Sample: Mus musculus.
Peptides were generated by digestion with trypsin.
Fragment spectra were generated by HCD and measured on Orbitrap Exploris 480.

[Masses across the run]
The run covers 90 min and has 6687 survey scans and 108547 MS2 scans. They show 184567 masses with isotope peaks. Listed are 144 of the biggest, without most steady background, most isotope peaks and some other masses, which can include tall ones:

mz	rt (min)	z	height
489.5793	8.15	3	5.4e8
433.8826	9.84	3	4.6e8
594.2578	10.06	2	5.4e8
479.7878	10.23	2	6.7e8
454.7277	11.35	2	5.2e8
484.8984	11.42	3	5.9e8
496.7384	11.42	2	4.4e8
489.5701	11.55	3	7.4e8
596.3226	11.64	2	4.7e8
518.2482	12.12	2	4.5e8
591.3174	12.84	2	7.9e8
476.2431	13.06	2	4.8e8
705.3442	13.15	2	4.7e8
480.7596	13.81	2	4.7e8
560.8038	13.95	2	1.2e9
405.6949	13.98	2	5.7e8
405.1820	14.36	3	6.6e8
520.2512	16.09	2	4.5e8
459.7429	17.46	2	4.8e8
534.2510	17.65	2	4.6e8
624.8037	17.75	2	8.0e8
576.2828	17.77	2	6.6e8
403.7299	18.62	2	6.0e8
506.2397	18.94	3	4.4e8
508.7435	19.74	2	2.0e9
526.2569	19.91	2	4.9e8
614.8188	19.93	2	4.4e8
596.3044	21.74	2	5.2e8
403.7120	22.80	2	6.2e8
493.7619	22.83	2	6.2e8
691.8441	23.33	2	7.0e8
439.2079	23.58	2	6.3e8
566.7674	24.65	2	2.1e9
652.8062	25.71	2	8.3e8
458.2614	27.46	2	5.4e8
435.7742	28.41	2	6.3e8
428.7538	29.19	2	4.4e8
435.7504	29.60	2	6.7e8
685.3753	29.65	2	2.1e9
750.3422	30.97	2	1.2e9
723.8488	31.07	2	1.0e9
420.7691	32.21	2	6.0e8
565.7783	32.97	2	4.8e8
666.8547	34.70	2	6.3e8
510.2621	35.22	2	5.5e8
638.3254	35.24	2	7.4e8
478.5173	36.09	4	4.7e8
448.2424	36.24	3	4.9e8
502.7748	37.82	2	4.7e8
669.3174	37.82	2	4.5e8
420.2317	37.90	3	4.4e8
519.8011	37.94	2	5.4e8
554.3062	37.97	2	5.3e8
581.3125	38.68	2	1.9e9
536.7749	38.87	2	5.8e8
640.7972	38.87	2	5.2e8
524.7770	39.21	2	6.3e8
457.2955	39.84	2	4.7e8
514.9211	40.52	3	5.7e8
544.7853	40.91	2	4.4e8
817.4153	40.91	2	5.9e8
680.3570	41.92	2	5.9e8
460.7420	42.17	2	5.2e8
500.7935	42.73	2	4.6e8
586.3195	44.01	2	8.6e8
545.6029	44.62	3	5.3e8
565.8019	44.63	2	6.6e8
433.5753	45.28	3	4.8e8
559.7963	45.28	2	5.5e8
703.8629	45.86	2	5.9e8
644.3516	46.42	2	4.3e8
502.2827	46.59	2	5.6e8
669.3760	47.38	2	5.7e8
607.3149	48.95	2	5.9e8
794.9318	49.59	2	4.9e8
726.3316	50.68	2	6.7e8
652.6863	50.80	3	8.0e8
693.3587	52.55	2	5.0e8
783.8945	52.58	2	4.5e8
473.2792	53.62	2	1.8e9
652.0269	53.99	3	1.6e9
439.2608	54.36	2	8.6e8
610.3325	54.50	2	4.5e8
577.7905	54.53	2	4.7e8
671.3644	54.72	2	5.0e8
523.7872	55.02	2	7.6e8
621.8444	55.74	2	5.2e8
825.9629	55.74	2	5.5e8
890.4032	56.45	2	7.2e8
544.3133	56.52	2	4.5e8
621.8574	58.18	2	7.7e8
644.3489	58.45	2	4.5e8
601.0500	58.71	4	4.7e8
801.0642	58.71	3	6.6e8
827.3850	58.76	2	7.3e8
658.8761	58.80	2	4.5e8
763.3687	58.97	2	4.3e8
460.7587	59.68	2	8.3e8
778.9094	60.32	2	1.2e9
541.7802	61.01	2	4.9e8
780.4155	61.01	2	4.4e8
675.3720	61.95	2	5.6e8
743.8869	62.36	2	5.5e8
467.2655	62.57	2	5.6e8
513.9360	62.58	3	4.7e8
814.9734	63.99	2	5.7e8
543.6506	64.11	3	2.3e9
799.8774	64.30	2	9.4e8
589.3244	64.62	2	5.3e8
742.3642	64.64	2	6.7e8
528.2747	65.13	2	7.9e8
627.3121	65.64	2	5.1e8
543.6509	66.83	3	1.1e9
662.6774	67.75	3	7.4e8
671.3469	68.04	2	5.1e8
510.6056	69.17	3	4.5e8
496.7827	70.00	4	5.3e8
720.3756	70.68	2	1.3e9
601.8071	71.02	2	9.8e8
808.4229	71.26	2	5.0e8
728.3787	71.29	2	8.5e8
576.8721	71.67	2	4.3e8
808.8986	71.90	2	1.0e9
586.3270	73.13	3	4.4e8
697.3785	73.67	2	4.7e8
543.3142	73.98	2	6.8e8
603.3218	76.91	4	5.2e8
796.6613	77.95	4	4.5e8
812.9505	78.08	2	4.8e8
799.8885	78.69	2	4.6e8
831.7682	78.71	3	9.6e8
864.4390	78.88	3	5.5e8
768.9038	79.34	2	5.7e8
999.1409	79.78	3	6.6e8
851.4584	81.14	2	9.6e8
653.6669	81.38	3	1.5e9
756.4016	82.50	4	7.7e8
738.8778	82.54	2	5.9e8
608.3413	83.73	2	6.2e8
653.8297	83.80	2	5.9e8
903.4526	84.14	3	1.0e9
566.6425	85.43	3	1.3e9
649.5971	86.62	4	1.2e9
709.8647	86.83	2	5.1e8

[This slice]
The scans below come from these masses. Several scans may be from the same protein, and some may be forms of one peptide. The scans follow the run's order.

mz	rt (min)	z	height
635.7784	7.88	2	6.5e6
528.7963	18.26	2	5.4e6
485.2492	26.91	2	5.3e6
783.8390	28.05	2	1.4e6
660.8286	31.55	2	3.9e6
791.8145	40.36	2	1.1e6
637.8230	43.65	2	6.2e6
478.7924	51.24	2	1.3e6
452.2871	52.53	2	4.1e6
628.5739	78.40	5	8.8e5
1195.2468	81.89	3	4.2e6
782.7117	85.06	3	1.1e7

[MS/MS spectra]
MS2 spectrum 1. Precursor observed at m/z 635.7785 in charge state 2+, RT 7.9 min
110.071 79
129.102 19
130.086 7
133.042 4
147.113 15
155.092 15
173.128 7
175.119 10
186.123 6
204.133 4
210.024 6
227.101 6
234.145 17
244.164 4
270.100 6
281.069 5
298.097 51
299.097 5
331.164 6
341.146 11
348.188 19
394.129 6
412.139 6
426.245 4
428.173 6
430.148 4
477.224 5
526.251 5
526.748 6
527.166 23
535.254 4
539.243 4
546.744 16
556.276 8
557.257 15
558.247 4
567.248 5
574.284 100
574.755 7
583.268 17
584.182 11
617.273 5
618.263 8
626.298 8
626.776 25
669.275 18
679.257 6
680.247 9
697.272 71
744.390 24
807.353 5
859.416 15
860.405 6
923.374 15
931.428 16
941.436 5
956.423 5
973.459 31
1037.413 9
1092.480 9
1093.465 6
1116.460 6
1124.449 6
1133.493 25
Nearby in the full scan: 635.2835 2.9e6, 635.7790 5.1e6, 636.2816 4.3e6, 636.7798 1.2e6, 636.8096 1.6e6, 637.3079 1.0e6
Fragment matches: 147.113 (y1) | 234.145 (y2) | 348.188 (y3) | 574.284 (y5) | 744.390 (y7) | 859.416 (y8) | 973.459 (y9) | 1133.493 (y10) | 567.248 (y10^2) | 298.097 (b2) | 412.139 (b3) | 527.166 (b4) | 584.182 (b5) | 697.272 (b6) | 923.374 (b8) | 1037.413 (b9) | 1124.449 (b10) | 129.102 (y1-H2O) | 130.086 (y1-NH3) | 331.164 (y3-NH3) | 556.276 (y5-H2O) | 557.257 (y5-NH3) | 956.423 (y9-NH3) | 1116.460 (y10-NH3) | 558.247 (y10-H2O^2) | 394.129 (b3-H2O) | 679.257 (b6-H2O) | 680.247 (b6-NH3) | 270.100 (a2) | 669.275 (a6) | 626.776 (precursor-H2O^2) | 227.101 (PE internal) | 341.146 (PEN internal) | 110.071 (Imm-H) | 133.042 (Imm-C(cam))
Call: HC[Carbamidomethyl]NN[Deamidated]GIPENSK [near certain]
From: Protein Niban 2 (Niban2, Q8R1F1)

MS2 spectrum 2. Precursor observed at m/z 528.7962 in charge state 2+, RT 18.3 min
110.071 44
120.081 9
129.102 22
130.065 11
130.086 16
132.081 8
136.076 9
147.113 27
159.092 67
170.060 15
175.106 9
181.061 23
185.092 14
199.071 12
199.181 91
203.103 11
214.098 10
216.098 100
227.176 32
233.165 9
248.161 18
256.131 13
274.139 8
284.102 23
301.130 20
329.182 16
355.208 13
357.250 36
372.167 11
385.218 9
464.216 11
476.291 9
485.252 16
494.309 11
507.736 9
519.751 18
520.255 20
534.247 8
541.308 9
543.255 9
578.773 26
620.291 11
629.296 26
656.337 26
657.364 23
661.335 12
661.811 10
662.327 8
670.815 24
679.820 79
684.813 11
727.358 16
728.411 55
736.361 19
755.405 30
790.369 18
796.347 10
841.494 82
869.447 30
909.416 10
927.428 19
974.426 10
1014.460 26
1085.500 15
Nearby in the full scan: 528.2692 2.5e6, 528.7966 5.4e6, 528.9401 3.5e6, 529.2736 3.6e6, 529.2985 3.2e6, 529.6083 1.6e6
Fragment matches: 147.113 (y1) | 357.250 (y3) | 494.309 (y4) | 728.411 (y6) | 841.494 (y7) | 216.098 (b2) | 329.182 (b3) | 129.102 (y1-H2O) | 130.086 (y1-NH3) | 199.071 (b2-NH3) | 372.167 (AYH internal) | 485.252 (LAYH internal) | 110.071 (Imm-H) | 136.076 (Imm-Y)
Call: SQLAYHPLK [near certain]
From: Protein Niban 2 (Niban2, Q8R1F1)

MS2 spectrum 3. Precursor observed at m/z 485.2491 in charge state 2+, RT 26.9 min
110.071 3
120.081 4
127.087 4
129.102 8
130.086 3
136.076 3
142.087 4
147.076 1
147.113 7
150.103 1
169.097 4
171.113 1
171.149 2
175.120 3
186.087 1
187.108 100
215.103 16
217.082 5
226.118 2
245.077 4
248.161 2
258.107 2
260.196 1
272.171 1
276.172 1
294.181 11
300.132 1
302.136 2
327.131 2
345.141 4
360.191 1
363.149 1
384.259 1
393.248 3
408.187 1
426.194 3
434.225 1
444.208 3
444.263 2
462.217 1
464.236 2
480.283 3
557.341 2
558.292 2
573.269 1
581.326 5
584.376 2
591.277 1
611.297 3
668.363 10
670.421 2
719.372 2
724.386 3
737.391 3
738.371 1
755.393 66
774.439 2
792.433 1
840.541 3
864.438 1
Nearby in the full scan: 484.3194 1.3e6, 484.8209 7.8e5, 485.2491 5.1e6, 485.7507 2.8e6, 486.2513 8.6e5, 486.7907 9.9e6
Fragment matches: 147.113 (y1) | 294.181 (y2) | 393.248 (y3) | 480.283 (y4) | 581.326 (y5) | 668.363 (y6) | 755.393 (y7) | 215.103 (b2) | 302.136 (b3) | 129.102 (y1-H2O) | 130.086 (y1-NH3) | 276.172 (y2-H2O) | 737.391 (y7-H2O) | 738.371 (y7-NH3) | 187.108 (a2) | 363.149 (SSTS internal) | 120.081 (Imm-F)
Call: DVSSTSVFK [near certain]
From: Protein Niban 2 (Niban2, Q8R1F1)

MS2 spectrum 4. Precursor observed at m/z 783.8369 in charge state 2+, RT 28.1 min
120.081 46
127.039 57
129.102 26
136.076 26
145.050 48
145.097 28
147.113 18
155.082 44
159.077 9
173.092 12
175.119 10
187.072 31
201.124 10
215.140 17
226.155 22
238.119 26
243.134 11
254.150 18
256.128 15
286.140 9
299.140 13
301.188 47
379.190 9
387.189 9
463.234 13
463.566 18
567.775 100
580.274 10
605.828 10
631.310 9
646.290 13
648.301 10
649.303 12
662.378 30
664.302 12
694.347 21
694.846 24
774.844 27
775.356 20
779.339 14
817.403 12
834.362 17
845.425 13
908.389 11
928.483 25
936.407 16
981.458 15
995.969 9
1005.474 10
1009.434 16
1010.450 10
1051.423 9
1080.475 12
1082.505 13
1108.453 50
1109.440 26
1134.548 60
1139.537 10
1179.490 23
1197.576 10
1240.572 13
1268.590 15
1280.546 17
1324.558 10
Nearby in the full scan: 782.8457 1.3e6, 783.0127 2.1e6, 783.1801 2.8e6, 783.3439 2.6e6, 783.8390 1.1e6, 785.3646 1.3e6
Fragment matches: 147.113 (y1) | 936.407 (y8) | 1051.423 (y9) | 1108.453 (y10) | 1179.490 (y11) | 1280.546 (y12) | 187.072 (b2) | 286.140 (b3) | 387.189 (b4) | 129.102 (y1-H2O) | 631.310 (y5-H2O) | 159.077 (a2)
Call: GEVTAGDGDDEMELK with an M+1 precursor [near certain]
From: Ectopic P granules protein 5 homolog (Epg5, Q80TA9)

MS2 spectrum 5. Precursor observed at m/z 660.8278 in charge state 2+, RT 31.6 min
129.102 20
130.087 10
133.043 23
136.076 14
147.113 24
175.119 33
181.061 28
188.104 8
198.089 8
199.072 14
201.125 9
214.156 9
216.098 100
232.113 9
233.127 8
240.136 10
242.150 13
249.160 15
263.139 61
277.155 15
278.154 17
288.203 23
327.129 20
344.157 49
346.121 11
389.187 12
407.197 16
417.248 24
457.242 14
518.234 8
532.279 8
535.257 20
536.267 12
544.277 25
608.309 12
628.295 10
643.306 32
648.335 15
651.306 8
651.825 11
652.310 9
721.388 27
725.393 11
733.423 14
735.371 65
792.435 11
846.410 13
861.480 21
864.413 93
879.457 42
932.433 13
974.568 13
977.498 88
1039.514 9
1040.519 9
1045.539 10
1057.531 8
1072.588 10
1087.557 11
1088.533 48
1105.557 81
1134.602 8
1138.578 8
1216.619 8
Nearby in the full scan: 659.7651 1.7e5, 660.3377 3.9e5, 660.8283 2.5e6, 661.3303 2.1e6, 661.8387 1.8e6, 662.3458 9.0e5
Fragment matches: 147.113 (y1) | 278.154 (y2) | 407.197 (y3) | 535.257 (y4) | 648.335 (y5) | 735.371 (y6) | 864.413 (y7) | 977.498 (y8) | 1105.557 (y9) | 216.098 (b2) | 344.157 (b3) | 457.242 (b4) | 129.102 (y1-H2O) | 130.087 (y1-NH3) | 389.187 (y3-H2O) | 846.410 (y7-H2O) | 1088.533 (y9-NH3) | 544.277 (y9-H2O^2) | 608.309 (y10-H2O^2) | 198.089 (b2-H2O) | 199.072 (b2-NH3) | 327.129 (b3-NH3) | 188.104 (a2) | 651.825 (precursor-H2O^2) | 652.310 (precursor-NH3^2) | 201.125 (SL internal) | 214.156 (QL-CO internal) | 242.150 (QL internal)
Call: SQQLESLQEMK [near certain]
From: Rab GTPase-binding effector protein 1 (Rabep1, O35551)

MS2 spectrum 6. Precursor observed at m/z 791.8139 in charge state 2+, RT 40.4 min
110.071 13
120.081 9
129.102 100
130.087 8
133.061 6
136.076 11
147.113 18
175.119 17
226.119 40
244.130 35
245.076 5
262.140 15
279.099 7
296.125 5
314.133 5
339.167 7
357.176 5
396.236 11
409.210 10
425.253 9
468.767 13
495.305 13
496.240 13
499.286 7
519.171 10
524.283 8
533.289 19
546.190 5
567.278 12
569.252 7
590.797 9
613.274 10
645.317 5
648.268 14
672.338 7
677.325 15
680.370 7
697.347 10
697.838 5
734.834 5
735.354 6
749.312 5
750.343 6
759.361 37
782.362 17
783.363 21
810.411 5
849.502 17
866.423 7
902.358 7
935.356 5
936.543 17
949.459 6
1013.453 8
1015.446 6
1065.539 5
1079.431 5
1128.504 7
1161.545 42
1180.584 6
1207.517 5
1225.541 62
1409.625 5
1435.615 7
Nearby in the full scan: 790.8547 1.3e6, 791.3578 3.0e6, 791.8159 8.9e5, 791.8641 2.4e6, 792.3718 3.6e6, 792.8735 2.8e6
Fragment matches: 133.061 (y1) | 648.268 (y6) | 749.312 (y7) | 1079.431 (y10) | 935.356 (b8)
Call: QDMEQAMTPSEMAN [long shot]
From: ADP-ribosylation factor-like protein 1 (Arl1, P61211), if the peptide is right

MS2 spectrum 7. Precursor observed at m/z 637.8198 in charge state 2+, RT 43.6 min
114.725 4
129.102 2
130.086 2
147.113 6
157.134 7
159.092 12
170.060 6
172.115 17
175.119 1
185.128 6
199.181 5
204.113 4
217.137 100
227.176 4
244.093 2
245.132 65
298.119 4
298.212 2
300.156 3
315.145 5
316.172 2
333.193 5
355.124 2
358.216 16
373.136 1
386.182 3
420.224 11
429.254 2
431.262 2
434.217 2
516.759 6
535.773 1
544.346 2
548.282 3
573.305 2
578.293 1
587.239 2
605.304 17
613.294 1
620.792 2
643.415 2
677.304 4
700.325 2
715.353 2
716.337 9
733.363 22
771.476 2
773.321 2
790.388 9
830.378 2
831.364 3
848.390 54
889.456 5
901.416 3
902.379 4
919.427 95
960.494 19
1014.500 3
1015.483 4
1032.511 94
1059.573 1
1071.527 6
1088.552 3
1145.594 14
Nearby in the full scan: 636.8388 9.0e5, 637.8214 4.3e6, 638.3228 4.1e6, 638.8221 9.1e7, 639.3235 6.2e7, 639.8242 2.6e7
Fragment matches: 175.119 (y1) | 434.217 (y3) | 677.304 (y5) | 790.388 (y6) | 889.456 (y7) | 960.494 (y8) | 1088.552 (y9) | 315.145 (b2) | 386.182 (b3) | 1071.527 (y9-NH3) | 535.773 (y9-H2O^2) | 298.119 (b2-NH3) | 159.092 (Imm-W)
Call: WQAVLQDC[Carbamidomethyl]VR [very likely]
From: Protein Niban 2 (Niban2, Q8R1F1)

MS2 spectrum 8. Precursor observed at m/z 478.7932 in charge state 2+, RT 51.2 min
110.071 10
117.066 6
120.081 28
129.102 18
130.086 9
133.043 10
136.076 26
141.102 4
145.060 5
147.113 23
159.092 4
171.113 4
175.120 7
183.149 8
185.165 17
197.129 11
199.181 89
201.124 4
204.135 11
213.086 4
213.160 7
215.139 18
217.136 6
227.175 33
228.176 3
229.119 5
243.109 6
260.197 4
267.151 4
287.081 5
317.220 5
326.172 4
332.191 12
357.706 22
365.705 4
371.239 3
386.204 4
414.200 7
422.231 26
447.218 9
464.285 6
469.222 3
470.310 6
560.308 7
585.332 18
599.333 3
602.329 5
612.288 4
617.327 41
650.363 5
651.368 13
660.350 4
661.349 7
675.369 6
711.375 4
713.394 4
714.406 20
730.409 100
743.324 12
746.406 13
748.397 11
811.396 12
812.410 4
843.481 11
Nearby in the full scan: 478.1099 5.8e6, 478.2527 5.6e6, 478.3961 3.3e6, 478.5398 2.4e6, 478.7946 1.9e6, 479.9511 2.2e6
Fragment matches: 147.113 (y1) | 204.135 (y2) | 332.191 (y4) | 447.218 (y5) | 560.308 (y6) | 617.327 (y7) | 730.409 (y8) | 365.705 (y8^2) | 843.481 (y9) | 227.175 (b2) | 129.102 (y1-H2O) | 130.086 (y1-NH3) | 713.394 (y8-NH3) | 199.181 (a2) | 171.113 (LG internal) | 201.124 (LD-CO internal) | 229.119 (LD internal)
Call: LILGLDGAGK [near certain]
From: ADP-ribosylation factor-like protein 1 (Arl1, P61211)

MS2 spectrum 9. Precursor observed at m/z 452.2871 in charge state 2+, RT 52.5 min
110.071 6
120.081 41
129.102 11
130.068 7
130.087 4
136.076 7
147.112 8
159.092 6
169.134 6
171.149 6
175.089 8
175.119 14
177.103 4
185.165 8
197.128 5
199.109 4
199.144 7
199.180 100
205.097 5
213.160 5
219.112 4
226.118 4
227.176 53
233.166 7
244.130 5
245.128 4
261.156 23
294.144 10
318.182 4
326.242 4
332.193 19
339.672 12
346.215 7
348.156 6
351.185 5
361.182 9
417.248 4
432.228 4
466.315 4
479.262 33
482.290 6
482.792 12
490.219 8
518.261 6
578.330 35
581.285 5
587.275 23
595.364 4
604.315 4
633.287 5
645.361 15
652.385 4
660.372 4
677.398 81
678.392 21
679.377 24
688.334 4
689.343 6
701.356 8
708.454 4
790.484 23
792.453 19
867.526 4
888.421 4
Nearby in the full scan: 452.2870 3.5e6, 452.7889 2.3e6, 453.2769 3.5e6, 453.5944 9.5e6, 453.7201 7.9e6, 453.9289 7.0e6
Fragment matches: 147.112 (y1) | 261.156 (y2) | 332.193 (y3) | 479.262 (y4) | 578.330 (y5) | 677.398 (y6) | 790.484 (y7) | 227.176 (b2) | 326.242 (b3) | 129.102 (y1-H2O) | 130.087 (y1-NH3) | 244.130 (y2-NH3) | 660.372 (y6-NH3) | 199.180 (a2) | 171.149 (VV-CO internal) | 185.165 (LV-CO internal) | 199.144 (VV internal) | 213.160 (LV internal) | 219.112 (FA internal) | 318.182 (VFA internal) | 346.215 (VVF internal) | 417.248 (VVFA internal) | 120.081 (Imm-F)
Call: ILVVFANK [near certain]
From: ADP-ribosylation factor-like protein 1 (Arl1, P61211)

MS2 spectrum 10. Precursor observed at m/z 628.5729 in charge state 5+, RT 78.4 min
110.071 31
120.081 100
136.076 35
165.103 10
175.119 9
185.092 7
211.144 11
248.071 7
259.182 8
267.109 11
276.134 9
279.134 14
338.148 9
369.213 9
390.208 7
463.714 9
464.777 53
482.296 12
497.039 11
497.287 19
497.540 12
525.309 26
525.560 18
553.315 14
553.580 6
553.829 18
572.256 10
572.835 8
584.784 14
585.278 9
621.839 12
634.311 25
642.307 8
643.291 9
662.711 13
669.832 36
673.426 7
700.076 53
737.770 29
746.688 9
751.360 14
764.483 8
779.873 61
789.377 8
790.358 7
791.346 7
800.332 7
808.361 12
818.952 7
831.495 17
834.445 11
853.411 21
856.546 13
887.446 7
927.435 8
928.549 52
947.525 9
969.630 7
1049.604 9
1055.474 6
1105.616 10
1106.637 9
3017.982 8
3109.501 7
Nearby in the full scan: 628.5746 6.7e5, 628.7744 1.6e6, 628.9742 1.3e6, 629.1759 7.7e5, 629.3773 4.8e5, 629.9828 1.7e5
Fragment matches: 673.426 (y6) | 831.495 (y8) | 928.549 (y9) | 464.777 (y9^2) | 856.546 (y24^3) | 267.109 (b2) | 338.148 (b3) | 572.256 (b5) | 1105.616 (b10) | 553.315 (b10^2) | 369.213 (b10^3) | 621.839 (b11^2) | 1049.604 (b19^2) | 700.076 (b19^3) | 737.770 (b20^3) | 110.071 (Imm-H)
Call: HEAPHPPLLLHPVRPPVPLIPSAALLTQK [very likely]
From: Ectopic P granules protein 5 homolog (Epg5, Q80TA9)

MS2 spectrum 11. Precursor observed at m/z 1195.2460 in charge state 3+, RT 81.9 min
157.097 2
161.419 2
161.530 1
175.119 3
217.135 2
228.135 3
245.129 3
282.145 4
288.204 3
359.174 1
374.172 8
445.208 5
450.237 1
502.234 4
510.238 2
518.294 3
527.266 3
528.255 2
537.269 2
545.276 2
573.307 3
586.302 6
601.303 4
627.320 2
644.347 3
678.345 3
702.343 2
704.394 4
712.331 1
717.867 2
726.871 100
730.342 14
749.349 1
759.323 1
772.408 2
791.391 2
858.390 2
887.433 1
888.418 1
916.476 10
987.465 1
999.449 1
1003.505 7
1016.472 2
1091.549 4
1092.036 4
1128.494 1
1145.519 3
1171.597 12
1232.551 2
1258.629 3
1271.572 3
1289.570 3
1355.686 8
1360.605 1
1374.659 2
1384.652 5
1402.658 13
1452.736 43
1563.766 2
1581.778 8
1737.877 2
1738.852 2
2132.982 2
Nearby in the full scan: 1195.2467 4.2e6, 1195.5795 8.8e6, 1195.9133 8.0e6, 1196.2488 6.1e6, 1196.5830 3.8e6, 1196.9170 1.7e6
Fragment matches: 175.119 (y1) | 288.204 (y2) | 518.294 (y4) | 704.394 (y6) | 916.476 (y8) | 1003.505 (y9) | 1171.597 (y11) | 586.302 (y11^2) | 1258.629 (y12) | 1355.686 (y13) | 678.345 (y13^2) | 1452.736 (y14) | 726.871 (y14^2) | 1581.778 (y15) | 791.391 (y15^2) | 1737.877 (y17) | 1091.549 (y21^2) | 228.135 (b2) | 359.174 (b3) | 545.276 (b5) | 644.347 (b6) | 772.408 (b7) | 887.433 (b8) | 1016.472 (b9) | 1145.519 (b10) | 1232.551 (b11) | 1289.570 (b12) | 1402.658 (b13) | 717.867 (y14-H2O^2) | 1563.766 (y15-H2O) | 527.266 (b5-H2O) | 528.255 (b5-NH3) | 627.320 (b6-NH3) | 999.449 (b9-NH3) | 1128.494 (b10-NH3) | 1384.652 (b13-H2O) | 1374.659 (a13) | 157.097 (GV internal) | 217.135 (PF-CO internal) | 245.129 (PF internal) | 282.145 (PPS internal) | 374.172 (PFE internal) | 445.208 (PFEA internal) | 450.237 (PPSPA internal) | 502.234 (PFEAG internal) | 537.269 (PPSPAS internal) | 601.303 (PFEAGV internal)
Call: QVMSVVQDEESGLPFEAGVEPPSPASPDSVTELR [near certain]
From: Protein Niban 2 (Niban2, Q8R1F1)

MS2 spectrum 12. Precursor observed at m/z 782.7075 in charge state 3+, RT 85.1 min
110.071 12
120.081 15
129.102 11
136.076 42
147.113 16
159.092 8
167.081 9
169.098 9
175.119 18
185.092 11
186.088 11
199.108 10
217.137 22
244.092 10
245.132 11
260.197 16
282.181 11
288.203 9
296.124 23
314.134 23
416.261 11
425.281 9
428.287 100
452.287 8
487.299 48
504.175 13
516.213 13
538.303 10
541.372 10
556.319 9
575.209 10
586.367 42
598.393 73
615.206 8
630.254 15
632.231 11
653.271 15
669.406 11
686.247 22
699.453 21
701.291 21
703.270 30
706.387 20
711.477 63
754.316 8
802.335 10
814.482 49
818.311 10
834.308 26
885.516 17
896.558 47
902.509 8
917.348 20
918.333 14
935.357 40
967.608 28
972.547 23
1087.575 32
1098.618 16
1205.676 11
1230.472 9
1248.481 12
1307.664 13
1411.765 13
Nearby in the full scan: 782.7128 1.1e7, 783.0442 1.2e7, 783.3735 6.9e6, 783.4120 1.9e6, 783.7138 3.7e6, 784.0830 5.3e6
Fragment matches: 147.113 (y1) | 260.197 (y2) | 428.287 (y4) | 541.372 (y5) | 598.393 (y6) | 711.477 (y7) | 896.558 (y9) | 967.608 (y10) | 1098.618 (y11) | 1411.765 (y14) | 706.387 (y14^2) | 244.092 (b2) | 504.175 (b4) | 632.231 (b5) | 703.270 (b6) | 834.308 (b7) | 935.357 (b8) | 1248.481 (b11) | 129.102 (y1-H2O) | 615.206 (b5-NH3) | 686.247 (b6-NH3) | 917.348 (b8-H2O) | 918.333 (b8-NH3) | 1230.472 (b11-H2O) | 167.081 (PS-H2O internal) | 169.098 (PA internal) | 185.092 (PS internal) | 186.088 (AN internal) | 199.108 (TP internal) | 282.181 (LPA internal) | 296.124 (PSE-H2O internal) | 314.134 (PSE internal) | 516.213 (PSEMA internal) | 630.254 (PSEMAN internal)
Call: QDMEQAMTPSEMANALGLPALK [near certain]
From: ADP-ribosylation factor-like protein 1 (Arl1, P61211)
Likely interfering peptide: MLPTIIADNAGYDSADLVAQLR (3+), giving 175.119 (y1) | 245.132 (b2) | 288.203 (y2) | 416.261 (y3) | 487.299 (y4) | 556.319 (b5) | 586.367 (y5) | 699.453 (y6) | 814.482 (y7) | 885.516 (y8) | 972.547 (y9) | 1087.575 (y10) | 1307.664 (y12)

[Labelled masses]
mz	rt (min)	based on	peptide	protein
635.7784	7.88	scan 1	HC[Carbamidomethyl]NN[Deamidated]GIPENSK	Niban2
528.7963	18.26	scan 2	SQLAYHPLK	Niban2
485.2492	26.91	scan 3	DVSSTSVFK	Niban2
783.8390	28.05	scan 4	GEVTAGDGDDEMELK with an M+1 precursor	Epg5
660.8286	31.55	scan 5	SQQLESLQEMK	Rabep1
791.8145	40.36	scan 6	QDMEQAMTPSEMAN (only a guess)	Arl1, if the peptide is right
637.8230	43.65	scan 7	WQAVLQDC[Carbamidomethyl]VR	Niban2
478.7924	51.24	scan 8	LILGLDGAGK	Arl1
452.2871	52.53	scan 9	ILVVFANK	Arl1
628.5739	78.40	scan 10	HEAPHPPLLLHPVRPPVPLIPSAALLTQK	Epg5
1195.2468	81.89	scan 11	QVMSVVQDEESGLPFEAGVEPPSPASPDSVTELR	Niban2
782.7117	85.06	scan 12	QDMEQAMTPSEMANALGLPALK	Arl1

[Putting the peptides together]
- Scans 1, 2, 3, 7 and 11: 5 peptides of Protein Niban 2 (Niban2, Q8R1F1). These scans cover residues 183-203, 393-401, 422-430 and 625-658 of its 749 residues.
- Scans 4 and 10: 2 peptides of Ectopic P granules protein 5 homolog (Epg5, Q80TA9). These scans cover residues 104-118 and 1496-1524 of its 2572 residues.
- Scans 8, 9 and 12: 3 peptides of ADP-ribosylation factor-like protein 1 (Arl1, P61211). These scans cover residues 21-30 and 120-149 of its 181 residues. Scan 6 may belong here too.